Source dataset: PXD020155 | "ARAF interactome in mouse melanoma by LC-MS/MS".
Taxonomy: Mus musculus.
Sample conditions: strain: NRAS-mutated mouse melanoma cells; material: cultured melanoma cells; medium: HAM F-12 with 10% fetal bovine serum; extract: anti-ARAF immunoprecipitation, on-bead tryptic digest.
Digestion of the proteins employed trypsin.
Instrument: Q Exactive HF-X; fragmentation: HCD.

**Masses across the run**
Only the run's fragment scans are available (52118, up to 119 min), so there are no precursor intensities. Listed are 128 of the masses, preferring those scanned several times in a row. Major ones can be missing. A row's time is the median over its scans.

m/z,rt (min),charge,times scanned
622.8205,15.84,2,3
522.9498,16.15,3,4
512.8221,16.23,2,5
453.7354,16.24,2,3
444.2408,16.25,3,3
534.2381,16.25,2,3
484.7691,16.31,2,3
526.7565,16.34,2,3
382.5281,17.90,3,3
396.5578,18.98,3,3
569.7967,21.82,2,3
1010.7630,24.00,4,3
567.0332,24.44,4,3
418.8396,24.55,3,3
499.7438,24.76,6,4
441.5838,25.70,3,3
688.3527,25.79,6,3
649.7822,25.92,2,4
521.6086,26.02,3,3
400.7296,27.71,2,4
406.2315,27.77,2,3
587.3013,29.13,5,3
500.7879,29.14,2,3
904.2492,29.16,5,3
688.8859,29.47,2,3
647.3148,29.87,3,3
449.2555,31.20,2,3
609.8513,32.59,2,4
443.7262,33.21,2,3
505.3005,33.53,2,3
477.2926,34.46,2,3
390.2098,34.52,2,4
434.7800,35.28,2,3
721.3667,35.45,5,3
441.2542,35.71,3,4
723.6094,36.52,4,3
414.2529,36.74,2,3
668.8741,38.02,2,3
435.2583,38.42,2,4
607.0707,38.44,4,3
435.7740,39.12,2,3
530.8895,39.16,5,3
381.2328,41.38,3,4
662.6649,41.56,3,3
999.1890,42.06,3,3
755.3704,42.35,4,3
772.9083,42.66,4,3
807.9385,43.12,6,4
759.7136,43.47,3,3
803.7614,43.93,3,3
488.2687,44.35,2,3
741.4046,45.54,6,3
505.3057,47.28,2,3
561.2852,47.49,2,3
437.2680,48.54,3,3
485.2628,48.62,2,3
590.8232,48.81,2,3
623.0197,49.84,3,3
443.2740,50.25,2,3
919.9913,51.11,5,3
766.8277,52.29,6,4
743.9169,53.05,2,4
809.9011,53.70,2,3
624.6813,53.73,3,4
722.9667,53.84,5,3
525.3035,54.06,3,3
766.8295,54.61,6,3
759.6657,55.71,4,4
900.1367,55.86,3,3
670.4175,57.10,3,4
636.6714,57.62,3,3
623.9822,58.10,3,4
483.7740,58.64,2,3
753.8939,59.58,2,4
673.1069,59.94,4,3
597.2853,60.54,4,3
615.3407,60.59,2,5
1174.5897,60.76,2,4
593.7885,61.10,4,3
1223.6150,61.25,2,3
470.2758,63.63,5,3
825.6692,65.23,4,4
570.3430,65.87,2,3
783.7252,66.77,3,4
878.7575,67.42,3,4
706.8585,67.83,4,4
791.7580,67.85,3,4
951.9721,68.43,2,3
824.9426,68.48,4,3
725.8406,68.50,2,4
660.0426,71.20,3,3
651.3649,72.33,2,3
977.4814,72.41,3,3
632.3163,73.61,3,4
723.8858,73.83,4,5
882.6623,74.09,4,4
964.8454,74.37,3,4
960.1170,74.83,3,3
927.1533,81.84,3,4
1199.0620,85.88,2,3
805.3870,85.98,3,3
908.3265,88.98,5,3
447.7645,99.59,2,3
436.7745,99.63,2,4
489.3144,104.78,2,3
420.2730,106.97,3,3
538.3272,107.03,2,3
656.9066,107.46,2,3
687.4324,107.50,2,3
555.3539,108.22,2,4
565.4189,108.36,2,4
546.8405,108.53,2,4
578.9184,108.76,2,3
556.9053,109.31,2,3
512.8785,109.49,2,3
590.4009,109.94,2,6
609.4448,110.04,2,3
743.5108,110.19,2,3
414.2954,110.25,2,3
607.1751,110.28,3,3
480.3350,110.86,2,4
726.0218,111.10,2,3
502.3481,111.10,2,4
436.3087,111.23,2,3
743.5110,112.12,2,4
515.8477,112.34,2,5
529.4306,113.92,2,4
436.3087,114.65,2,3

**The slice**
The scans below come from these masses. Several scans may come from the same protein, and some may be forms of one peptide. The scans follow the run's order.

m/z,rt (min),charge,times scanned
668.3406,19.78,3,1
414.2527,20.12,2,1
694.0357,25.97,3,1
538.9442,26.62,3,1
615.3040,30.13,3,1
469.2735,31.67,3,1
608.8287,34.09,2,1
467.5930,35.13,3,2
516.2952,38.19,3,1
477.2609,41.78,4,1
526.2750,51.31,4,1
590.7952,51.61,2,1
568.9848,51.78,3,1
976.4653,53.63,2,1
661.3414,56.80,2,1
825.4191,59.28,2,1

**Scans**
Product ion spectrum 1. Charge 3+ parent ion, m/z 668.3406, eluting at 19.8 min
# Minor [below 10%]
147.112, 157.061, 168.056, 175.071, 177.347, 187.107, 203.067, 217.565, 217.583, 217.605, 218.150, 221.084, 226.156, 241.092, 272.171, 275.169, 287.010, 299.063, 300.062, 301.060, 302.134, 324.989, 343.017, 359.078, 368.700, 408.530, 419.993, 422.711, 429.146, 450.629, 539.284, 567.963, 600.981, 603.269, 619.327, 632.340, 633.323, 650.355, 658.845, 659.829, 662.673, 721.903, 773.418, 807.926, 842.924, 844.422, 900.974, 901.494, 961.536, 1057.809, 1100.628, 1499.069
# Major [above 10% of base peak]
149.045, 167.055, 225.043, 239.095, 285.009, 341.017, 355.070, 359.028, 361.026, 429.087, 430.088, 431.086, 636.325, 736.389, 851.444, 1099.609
Peptide candidates:
#1 SDVSGDSKQPTKGNSPVTAK - 90%
Protein: p21-activated protein kinase-interacting protein 1 (Pak1ip1, Q9DCE5)
Assigned peaks: 147.112 = y(1); 175.071 = a(2); 203.067 = b(2); 218.150 = y(2); 302.134 = b(3); 567.963 = y(17)^3+; 662.673 = parent-17^3+; 721.903 = y(14)^2+; 773.418 = y(8); 807.926 = y(16)^2+; 851.444 = y(17)^2+; 900.974 = y(18)^2+; 1099.609 = y(11)

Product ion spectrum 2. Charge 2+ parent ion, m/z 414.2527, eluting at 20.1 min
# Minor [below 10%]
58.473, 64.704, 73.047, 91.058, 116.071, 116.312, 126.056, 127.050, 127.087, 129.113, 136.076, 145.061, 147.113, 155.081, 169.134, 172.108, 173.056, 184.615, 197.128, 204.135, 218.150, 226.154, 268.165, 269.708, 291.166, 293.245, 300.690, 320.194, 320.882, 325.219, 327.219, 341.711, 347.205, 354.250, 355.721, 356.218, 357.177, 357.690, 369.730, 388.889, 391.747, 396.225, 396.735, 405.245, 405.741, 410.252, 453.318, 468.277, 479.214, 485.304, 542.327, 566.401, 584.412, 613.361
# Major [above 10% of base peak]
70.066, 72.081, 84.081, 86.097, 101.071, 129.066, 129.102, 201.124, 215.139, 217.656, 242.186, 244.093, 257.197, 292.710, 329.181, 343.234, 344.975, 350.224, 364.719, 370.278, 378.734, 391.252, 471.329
Peptide candidates:
#1 AGDIKKPV - 99%
Protein: Caspase activity and apoptosis inhibitor 1 (Caap1, Q8VDY9)
Assigned peaks: 70.066 = immonium P; 72.081 = immonium V; 84.081 = immonium K-17; 86.097 = immonium L/I; 101.071 = a(2); 129.066 = b(2); 145.061 = GD-28 internal; 173.056 = GD internal; 197.128 = y(2)-18; 215.139 = y(2); 226.154 = KP internal; 242.186 = IK internal; 244.093 = b(3); 257.197 = KK internal; 292.710 = y(5)^2+; 329.181 = a(4); 341.711 = y(6)-17^2+; 343.234 = y(3); 350.224 = y(6)^2+; 354.250 = KKP internal; 357.177 = b(4); 369.730 = y(7)-18^2+; 370.278 = IKK internal; 378.734 = y(7)^2+; 405.245 = parent-18^2+; 405.741 = parent-17^2+; 453.318 = y(4)-18; 471.329 = y(4); 584.412 = y(5); 613.361 = b(6)

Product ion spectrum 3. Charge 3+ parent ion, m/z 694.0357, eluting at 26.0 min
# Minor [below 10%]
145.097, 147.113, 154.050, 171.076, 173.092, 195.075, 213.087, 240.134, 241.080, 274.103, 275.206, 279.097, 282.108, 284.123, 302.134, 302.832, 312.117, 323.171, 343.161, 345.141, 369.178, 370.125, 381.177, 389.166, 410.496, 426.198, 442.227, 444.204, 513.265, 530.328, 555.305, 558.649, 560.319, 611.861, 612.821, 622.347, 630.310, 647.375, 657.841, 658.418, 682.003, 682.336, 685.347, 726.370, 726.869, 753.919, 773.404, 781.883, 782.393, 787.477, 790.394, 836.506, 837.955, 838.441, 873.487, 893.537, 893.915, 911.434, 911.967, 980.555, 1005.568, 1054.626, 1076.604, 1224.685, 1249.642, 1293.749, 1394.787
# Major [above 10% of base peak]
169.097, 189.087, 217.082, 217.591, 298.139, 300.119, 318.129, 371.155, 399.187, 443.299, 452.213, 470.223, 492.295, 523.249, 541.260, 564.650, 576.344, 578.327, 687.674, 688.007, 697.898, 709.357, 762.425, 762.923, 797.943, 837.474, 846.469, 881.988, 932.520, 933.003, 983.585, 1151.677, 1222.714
Peptide candidates:
#1 SETAPAETAAPAPVEKSPAKK - 99%
Protein: Histone H1.5 (H1-5, P43276)
Assigned peaks: 145.097 = TA-28 internal; 147.113 = y(1); 169.097 = AP internal; 173.092 = TA internal; 189.087 = a(2); 217.082 = b(2); 240.134 = APA internal; 275.206 = y(2); 284.123 = ETA-18 internal; 298.139 = PAE internal; 300.119 = b(3)-18; 302.134 = ETA internal; 318.129 = b(3); 369.178 = APAE internal; 371.155 = b(4)-18; 389.166 = b(4); 399.187 = ETAP internal; 442.227 = EKSP internal; 443.299 = y(4); 470.223 = PAETA internal; 492.295 = y(9)^2+; 530.328 = y(5); 541.260 = PAETAA internal; 576.344 = y(11)^2+; 611.861 = y(12)^2+; 647.375 = y(13)^2+; 658.418 = y(6); 697.898 = y(14)^2+; 753.919 = y(15)-17^2+; 762.425 = y(15)^2+; 762.923 = y(15)^2+ M+1; 797.943 = y(16)^2+; 837.955 = y(17)-17^2+; 846.469 = y(17)^2+; 881.988 = y(18)^2+; 932.520 = y(19)^2+; 983.585 = y(9); 1054.626 = y(10); 1151.677 = y(11); 1222.714 = y(12); 1293.749 = y(13); 1394.787 = y(14)

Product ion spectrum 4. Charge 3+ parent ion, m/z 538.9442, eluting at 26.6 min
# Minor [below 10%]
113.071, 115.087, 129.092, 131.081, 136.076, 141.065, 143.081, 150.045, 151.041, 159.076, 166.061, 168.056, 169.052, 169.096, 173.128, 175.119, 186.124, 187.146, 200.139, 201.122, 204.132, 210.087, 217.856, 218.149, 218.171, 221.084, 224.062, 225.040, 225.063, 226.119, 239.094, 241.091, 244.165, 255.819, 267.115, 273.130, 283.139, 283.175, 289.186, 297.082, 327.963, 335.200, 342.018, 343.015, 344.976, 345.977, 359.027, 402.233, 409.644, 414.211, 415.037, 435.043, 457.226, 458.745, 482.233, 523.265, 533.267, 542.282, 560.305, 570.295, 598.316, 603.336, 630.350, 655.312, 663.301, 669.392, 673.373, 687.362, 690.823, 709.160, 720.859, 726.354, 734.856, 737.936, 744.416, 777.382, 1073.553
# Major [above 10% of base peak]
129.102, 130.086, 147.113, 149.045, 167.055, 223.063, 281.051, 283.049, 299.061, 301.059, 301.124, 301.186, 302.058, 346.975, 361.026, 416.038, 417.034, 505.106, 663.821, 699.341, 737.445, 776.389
Peptide candidates:
#1 QGRLDELRDQDAAK - 90%
Protein: Surfeit locus protein 6 (Surf6, P70279)
Assigned peaks: 129.102 = y(1)-18; 130.086 = y(1)-17; 147.113 = y(1); 200.139 = y(2)-18; 201.122 = y(2)-17; 218.149 = y(2); 289.186 = y(3); 458.745 = y(8)^2+; 523.265 = y(9)^2+; 533.267 = parent-17^3+; 542.282 = b(9)^2+; 570.295 = b(5); 655.312 = b(11)-17^2+; 663.821 = b(11)^2+; 690.823 = b(12)-17^2+; 699.341 = b(6); 734.856 = b(13)^2+

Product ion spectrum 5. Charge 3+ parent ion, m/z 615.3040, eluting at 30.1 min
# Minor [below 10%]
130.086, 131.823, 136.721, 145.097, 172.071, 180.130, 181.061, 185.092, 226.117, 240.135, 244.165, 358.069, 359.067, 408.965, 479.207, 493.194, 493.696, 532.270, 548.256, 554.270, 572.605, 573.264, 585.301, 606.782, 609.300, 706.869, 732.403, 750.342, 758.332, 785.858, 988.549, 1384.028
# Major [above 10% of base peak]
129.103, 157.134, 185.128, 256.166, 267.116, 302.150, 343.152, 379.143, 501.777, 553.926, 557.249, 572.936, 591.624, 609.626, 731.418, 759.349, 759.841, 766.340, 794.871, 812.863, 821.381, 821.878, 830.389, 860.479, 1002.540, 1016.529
Peptide candidates:
#1 ALAAGGYDVEKNNSRIK + a calcium ion in place of two protons (+37.947 Da) (site open) - 40%
#2 something unlisted - 60%
Protein: Histone H1.5 (H1-5, P43276), if the peptide is right
Assigned peaks: 129.103 = y(1)-18; 130.086 = y(1)-17; 157.134 = a(2); 185.128 = b(2); 256.166 = b(3); 553.926 = y(15)^3+; 557.249 = b(11)^2+; 591.624 = y(16)^3+; 609.300 = parent-18^3+; 609.626 = parent-17^3+; 731.418 = y(6); 750.342 = y(13)-18^2+; 759.349 = y(13)^2+; 785.858 = y(14)-18^2+; 794.871 = y(14)^2+; 821.381 = y(15)-18^2+; 821.878 = y(15)-17^2+; 830.389 = y(15)^2+; 988.549 = y(8)

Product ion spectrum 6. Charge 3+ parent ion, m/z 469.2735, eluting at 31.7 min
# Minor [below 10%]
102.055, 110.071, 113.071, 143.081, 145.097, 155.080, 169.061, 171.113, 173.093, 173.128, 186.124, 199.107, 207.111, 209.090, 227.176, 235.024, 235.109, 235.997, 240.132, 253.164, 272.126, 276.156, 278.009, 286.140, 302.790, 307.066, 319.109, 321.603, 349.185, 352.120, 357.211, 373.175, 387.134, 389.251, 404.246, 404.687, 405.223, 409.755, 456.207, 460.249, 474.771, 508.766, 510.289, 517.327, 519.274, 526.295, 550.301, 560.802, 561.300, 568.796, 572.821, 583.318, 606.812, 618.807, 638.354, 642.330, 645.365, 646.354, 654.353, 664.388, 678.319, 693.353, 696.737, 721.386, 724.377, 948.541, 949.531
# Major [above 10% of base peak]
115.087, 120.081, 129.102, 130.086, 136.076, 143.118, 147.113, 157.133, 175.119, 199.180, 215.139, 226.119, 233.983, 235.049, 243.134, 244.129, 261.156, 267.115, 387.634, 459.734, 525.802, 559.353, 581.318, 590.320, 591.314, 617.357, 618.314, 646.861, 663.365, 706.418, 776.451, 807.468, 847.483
Peptide candidates:
#1 IIEDKTFGLKNK - 99%
Protein: Zinc finger CCCH domain-containing protein 15 (Zc3h15, Q3TIV5)
Assigned peaks: 102.055 = immonium E; 120.081 = immonium F; 129.102 = y(1)-18; 130.086 = y(1)-17; 147.113 = y(1); 199.180 = a(2); 227.176 = b(2); 244.129 = y(2)-17; 261.156 = y(2); 373.175 = EDK internal; 389.251 = y(3); 404.246 = y(7)^2+; 525.802 = y(9)^2+; 559.353 = y(5); 581.318 = b(5)-18; 590.320 = y(10)^2+; 638.354 = y(11)-17^2+; 646.861 = y(11)^2+; 706.418 = y(6); 807.468 = y(7)
Further peaks fit a co-eluting peptide: LEAAATALATKSEK (3+), giving 243.134 = b(2); 276.156 = y(2); 663.365 = y(6); 776.451 = y(7); 847.483 = y(8); 948.541 = y(9)

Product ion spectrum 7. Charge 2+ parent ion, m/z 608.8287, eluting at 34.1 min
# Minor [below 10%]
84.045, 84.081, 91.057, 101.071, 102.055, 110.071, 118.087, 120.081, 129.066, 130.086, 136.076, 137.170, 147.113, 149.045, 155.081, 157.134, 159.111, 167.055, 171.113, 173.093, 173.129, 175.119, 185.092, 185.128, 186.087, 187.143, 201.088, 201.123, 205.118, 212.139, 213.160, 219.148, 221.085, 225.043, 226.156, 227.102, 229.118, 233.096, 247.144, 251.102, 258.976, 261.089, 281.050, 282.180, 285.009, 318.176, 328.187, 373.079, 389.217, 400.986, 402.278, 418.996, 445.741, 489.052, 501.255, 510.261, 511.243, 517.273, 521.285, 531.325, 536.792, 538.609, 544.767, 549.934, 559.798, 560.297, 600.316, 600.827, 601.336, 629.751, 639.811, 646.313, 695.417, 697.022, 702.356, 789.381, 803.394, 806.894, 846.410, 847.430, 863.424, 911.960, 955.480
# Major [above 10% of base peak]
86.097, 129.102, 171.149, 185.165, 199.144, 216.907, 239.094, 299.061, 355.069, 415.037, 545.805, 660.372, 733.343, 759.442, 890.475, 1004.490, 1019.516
Peptide candidates:
#1 VISALSEQANGK - 99%
Protein: Kinesin-like protein KIF14 (Kif14, L0N7N1)
Assigned peaks: 84.045 = immonium E-18; 84.081 = immonium K-17; 86.097 = immonium L/I; 101.071 = immonium Q; 102.055 = immonium E; 129.102 = y(1)-18; 130.086 = y(1)-17; 147.113 = y(1); 185.165 = a(2); 213.160 = b(2); 282.180 = b(3)-18; 318.176 = y(3); 389.217 = y(4); 517.273 = y(5); 600.316 = parent-17^2+; 646.313 = y(6); 733.343 = y(7); 1004.490 = y(10)

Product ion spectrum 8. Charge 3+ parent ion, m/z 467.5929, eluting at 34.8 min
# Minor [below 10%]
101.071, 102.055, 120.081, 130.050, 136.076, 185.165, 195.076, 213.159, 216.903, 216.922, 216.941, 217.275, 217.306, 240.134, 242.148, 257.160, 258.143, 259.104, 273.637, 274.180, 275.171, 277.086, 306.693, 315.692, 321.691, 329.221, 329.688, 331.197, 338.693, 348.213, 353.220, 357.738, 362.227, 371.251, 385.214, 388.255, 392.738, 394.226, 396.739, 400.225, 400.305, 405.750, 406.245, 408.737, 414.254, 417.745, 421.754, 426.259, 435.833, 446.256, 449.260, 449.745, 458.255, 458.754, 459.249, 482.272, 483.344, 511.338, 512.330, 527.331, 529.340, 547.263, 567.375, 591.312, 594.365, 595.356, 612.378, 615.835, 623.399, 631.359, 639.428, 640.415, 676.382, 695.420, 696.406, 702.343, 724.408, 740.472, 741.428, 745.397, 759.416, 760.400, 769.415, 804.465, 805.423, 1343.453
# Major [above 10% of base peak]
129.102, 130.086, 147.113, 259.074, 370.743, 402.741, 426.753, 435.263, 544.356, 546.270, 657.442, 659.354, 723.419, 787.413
Peptide candidates:
#1 LEELRNQELQK at M+1 - 30%
#2 EEVKSPVKEEVK - 5%
#3 something unlisted - 65%
Another sequence also explains some of the peaks.
Assigned peaks for the leading candidate: 101.071 = immonium Q; 102.055 = immonium E; 129.102 = y(1)-18; 130.086 = y(1)-17; 147.113 = y(1); 257.160 = y(2)-18; 258.143 = y(2)-17; 275.171 = y(2); 388.255 = y(3); 449.745 = y(7)-17^2+; 458.255 = y(7)^2+; 458.754 = y(7)^2+ M+1

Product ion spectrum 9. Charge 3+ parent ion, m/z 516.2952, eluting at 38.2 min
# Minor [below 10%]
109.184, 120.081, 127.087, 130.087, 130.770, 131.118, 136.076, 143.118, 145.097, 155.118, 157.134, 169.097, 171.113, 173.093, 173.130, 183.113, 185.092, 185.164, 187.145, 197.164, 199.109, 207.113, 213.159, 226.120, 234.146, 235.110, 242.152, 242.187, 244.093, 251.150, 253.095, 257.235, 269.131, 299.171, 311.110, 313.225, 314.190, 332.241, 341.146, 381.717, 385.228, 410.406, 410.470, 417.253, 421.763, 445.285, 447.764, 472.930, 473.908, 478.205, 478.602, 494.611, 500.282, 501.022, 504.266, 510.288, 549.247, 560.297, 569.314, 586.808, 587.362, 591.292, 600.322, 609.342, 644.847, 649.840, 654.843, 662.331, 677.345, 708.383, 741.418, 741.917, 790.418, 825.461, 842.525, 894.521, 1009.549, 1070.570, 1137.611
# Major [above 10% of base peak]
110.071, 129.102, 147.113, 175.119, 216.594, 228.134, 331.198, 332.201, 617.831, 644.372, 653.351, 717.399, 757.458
Peptide candidates:
#1 IKAPQDHIGAVLER - 99%
Protein: Nucleolar GTP-binding protein 2 (Gnl2, Q99LH1)
Assigned peaks: 110.071 = immonium H; 175.119 = y(1); 228.134 = GAV internal; 242.152 = IGA internal; 242.187 = b(2); 313.225 = b(3); 341.146 = PQD internal; 417.253 = y(3); 447.764 = y(8)^2+; 478.205 = PQDH internal; 478.602 = y(13)^3+; 510.288 = parent-18^3+; 560.297 = y(10)-18^2+; 569.314 = y(10)^2+; 587.362 = y(5); 591.292 = PQDHI internal; 617.831 = y(11)^2+; 644.372 = y(6); 644.847 = y(12)-17^2+; 653.351 = b(6); 708.383 = y(13)-18^2+; 717.399 = y(13)^2+; 757.458 = y(7); 790.418 = b(7); 894.521 = y(8); 1009.549 = y(9); 1137.611 = y(10)

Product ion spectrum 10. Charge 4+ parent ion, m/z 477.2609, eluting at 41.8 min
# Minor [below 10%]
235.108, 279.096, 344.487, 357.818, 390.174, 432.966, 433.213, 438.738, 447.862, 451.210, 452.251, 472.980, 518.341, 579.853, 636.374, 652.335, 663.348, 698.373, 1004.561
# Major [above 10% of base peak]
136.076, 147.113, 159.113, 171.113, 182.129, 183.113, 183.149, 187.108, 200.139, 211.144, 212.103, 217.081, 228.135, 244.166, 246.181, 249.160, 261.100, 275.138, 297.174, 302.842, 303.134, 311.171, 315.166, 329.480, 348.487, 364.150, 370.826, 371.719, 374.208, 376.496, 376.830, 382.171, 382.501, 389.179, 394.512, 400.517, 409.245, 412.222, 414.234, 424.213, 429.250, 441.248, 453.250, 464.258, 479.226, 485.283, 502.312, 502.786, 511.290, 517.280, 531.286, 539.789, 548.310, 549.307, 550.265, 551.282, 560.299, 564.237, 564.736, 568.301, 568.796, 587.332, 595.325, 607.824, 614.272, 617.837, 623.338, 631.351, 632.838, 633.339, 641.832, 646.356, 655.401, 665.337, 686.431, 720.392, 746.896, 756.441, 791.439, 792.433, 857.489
Peptide candidates:
#1 SVQVPIYDFTTHSRKK - 99%
Protein: Uridine-cytidine kinase-like 1 (Uckl1, Q91YL3)
Assigned peaks: 136.076 = immonium Y; 147.113 = y(1); 159.113 = a(2); 187.108 = b(2); 315.166 = b(3); 364.150 = DFT internal; 374.208 = PIY internal; 414.234 = b(4); 429.250 = y(7)^2+; 502.786 = y(8)^2+; 511.290 = b(5); 518.341 = y(4); 531.286 = y(13)^3+; 560.299 = y(9)^2+; 641.832 = y(10)^2+; 655.401 = y(5); 698.373 = y(11)^2+; 746.896 = y(12)^2+; 756.441 = y(6); 857.489 = y(7); 1004.561 = y(8)

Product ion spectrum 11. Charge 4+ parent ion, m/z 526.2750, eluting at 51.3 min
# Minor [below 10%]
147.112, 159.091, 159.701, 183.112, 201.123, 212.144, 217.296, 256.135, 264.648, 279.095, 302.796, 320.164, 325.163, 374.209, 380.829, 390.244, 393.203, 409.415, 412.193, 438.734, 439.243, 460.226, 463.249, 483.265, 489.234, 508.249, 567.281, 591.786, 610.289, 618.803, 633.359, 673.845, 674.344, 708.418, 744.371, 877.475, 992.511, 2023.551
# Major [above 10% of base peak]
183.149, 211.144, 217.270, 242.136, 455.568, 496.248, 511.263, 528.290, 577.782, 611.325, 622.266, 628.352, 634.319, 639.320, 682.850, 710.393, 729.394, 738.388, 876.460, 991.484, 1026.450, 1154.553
Peptide candidates:
#1 [Gln->pyro-Glu]-QGRSVQVPIYDFTTHSRK - 99%
Protein: Uridine-cytidine kinase-like 1 (Uckl1, Q91YL3)
Assigned peaks: 147.112 = y(1); 183.149 = PI-28 internal; 211.144 = PI internal; 256.135 = b(5)^2+; 279.095 = YD internal; 320.164 = b(6)^2+; 325.163 = b(3); 374.209 = PIY internal; 390.244 = y(3); 412.193 = b(4); 438.734 = y(7)^2+; 455.568 = y(11)^3+; 483.265 = a(5); 489.234 = PIYD internal; 496.248 = y(8)^2+; 511.263 = b(5); 577.782 = y(9)^2+; 611.325 = y(5)-17; 628.352 = y(5); 634.319 = y(10)^2+; 639.320 = b(6); 673.845 = y(11)-18^2+; 674.344 = y(11)-17^2+; 682.850 = y(11)^2+; 710.393 = a(7); 729.394 = y(6); 738.388 = b(7); 876.460 = y(7); 991.484 = y(8); 1154.553 = y(9)

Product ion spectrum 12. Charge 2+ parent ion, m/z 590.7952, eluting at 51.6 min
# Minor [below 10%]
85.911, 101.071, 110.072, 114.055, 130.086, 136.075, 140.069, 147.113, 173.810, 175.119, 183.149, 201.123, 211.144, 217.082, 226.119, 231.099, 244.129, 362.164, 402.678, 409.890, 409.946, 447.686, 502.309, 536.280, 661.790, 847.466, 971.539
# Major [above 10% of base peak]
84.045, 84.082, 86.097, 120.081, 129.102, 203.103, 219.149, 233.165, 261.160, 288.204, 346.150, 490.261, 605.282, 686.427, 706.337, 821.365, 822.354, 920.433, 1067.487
Peptide candidates:
#1 IFVDTDSDIR - 99%
Protein: Uridine-cytidine kinase-like 1 (Uckl1, Q91YL3)
Assigned peaks: 86.097 = immonium L/I; 120.081 = immonium F; 175.119 = y(1); 217.082 = DT internal; 233.165 = a(2); 261.160 = b(2); 288.204 = y(2); 402.678 = y(7)-17^2+; 490.261 = y(4); 605.282 = y(5); 706.337 = y(6); 821.365 = y(7); 920.433 = y(8); 1067.487 = y(9)

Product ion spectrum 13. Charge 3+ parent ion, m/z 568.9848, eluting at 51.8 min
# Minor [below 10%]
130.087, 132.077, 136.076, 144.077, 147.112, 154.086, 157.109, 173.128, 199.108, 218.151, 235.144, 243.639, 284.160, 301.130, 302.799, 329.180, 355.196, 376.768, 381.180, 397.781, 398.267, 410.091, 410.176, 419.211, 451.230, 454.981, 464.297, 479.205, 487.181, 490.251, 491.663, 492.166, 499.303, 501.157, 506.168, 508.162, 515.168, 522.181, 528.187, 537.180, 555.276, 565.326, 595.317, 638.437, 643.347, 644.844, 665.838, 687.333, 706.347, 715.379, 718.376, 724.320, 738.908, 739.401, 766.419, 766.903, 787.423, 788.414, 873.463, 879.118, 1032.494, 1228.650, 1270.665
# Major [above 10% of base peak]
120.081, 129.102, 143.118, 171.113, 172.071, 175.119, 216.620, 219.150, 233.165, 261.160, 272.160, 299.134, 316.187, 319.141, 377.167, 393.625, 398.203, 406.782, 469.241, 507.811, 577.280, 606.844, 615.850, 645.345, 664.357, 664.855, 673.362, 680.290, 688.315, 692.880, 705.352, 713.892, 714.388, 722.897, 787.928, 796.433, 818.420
Peptide candidates:
#1 IFVDTDSDIRLVRR - 99%
Protein: Uridine-cytidine kinase-like 1 (Uckl1, Q91YL3)
Assigned peaks: 120.081 = immonium F; 157.109 = y(1)-18; 175.119 = y(1); 233.165 = a(2); 261.160 = b(2); 398.267 = y(6)-17^2+; 406.782 = y(6)^2+; 464.297 = y(7)^2+; 499.303 = y(8)-17^2+; 507.811 = y(8)^2+; 565.326 = y(9)^2+; 606.844 = y(10)-18^2+; 615.850 = y(10)^2+; 664.357 = y(11)-18^2+; 664.855 = y(11)-17^2+; 673.362 = y(11)^2+; 713.892 = y(12)-18^2+; 714.388 = y(12)-17^2+; 722.897 = y(12)^2+; 787.423 = y(13)-18^2+; 787.928 = y(13)-18^2+ M+1; 796.433 = y(13)^2+

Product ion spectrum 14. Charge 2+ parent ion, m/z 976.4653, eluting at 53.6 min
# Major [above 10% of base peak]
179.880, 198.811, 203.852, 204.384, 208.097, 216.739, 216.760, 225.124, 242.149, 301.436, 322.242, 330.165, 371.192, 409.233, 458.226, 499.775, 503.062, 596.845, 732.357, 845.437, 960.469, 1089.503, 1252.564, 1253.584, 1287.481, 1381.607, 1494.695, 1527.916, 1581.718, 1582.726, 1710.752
Peptide candidates:
#1 LQESIEYEDLGNNNSVK - 99%
Protein: General transcription factor IIH subunit 1 (Gtf2h1, Q9DBA9)
Assigned peaks: 225.124 = b(2)-17; 242.149 = b(2); 330.165 = ESI internal; 371.192 = b(3); 458.226 = b(4); 732.357 = y(7); 845.437 = y(8); 960.469 = y(9); 1089.503 = y(10); 1252.564 = y(11); 1381.607 = y(12); 1494.695 = y(13); 1581.718 = y(14); 1582.726 = y(14) M+1; 1710.752 = y(15)

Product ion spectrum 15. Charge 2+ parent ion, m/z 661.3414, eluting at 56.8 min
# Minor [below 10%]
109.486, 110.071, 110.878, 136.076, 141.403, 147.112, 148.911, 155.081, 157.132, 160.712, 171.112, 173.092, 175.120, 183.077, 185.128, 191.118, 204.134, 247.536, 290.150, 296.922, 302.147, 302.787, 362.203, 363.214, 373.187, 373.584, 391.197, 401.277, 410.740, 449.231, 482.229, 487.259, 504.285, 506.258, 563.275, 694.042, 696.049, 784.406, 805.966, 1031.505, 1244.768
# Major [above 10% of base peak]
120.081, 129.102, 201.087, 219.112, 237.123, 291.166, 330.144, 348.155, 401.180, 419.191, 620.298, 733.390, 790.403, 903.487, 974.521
Peptide candidates:
#1 EAFAIGLGGGSASGK - 99%
Protein: Uridine-cytidine kinase-like 1 (Uckl1, Q91YL3)
Assigned peaks: 120.081 = immonium F; 129.102 = y(1)-18; 147.112 = y(1); 157.132 = AI-28 internal; 171.112 = IG internal; 173.092 = a(2); 183.077 = b(2)-18; 185.128 = AI internal; 191.118 = AF-28 internal; 201.087 = b(2); 204.134 = y(2); 219.112 = AF internal; 290.150 = AFA internal; 291.166 = y(3); 330.144 = b(3)-18; 348.155 = b(3); 362.203 = y(4); 391.197 = a(4); 401.180 = b(4)-18; 419.191 = b(4); 449.231 = y(5); 506.258 = y(6); 563.275 = y(7); 620.298 = y(8); 790.403 = y(10); 903.487 = y(11); 974.521 = y(12); 1031.505 = b(12)

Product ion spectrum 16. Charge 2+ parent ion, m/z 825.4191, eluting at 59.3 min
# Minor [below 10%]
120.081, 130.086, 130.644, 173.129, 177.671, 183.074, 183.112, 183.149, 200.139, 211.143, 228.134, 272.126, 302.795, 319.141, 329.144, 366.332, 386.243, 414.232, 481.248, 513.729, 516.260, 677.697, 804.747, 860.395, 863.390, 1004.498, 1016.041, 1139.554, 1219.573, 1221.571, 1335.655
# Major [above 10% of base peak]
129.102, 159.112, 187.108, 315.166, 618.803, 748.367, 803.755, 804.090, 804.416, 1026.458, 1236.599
Compared with scan 10, this peptide measures about 256.19 Da lighter. Shared peaks include scan 10's b(2), b(3) and b(4). Moved by the same mass, divided by the ion's charge: scan 10's y(8) to 748.367 (y(6) here), y(10)^2+ to 513.729 (y(8)^2+ here), y(12)^2+ to 618.803 (y(10)^2+ here).
Peptide candidates:
#1 SVQVPIYDFTTHSR - 99%
Protein: Uridine-cytidine kinase-like 1 (Uckl1, Q91YL3)
Assigned peaks: 120.081 = immonium F; 159.112 = a(2); 183.149 = PI-28 internal; 187.108 = b(2); 200.139 = VQ-28 internal; 211.143 = PI internal; 228.134 = VQ internal; 315.166 = b(3); 414.232 = b(4); 513.729 = y(8)^2+; 618.803 = y(10)^2+; 748.367 = y(6); 863.390 = y(7); 1026.458 = y(8); 1139.554 = y(9); 1219.573 = y(10)-17; 1236.599 = y(10); 1335.655 = y(11)

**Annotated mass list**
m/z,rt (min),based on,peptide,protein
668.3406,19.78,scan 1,SDVSGDSKQPTKGNSPVTAK,Pak1ip1
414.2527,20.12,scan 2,AGDIKKPV,Caap1
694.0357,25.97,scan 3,SETAPAETAAPAPVEKSPAKK,H1-5
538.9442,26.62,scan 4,QGRLDELRDQDAAK,Surf6
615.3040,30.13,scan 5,ALAAGGYDVEKNNSRIK with a calcium ion in place of two protons (+37.947 Da) (unlocalised) (only a guess),"H1-5, if the peptide is right"
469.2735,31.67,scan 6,IIEDKTFGLKNK,Zc3h15
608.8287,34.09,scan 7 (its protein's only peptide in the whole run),VISALSEQANGK,Kif14 (rests on one peptide)
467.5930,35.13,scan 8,LEELRNQELQK at M+1 (only a guess),-
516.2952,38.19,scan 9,IKAPQDHIGAVLER,Gnl2
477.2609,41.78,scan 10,SVQVPIYDFTTHSRKK,Uckl1
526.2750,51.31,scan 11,[Gln->pyro-Glu]-QGRSVQVPIYDFTTHSRK,Uckl1
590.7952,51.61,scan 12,IFVDTDSDIR,Uckl1
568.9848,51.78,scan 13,IFVDTDSDIRLVRR,Uckl1
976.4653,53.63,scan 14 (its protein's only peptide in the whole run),LQESIEYEDLGNNNSVK,Gtf2h1 (rests on one peptide)
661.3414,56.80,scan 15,EAFAIGLGGGSASGK,Uckl1
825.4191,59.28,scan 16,SVQVPIYDFTTHSR,Uckl1

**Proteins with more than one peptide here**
- Scans 10, 11, 12, 13, 15 and 16: 6 peptides of Uridine-cytidine kinase-like 1 (Uckl1, Q91YL3). These scans cover residues 97-111, 174-192 and 224-237 of its 548 residues.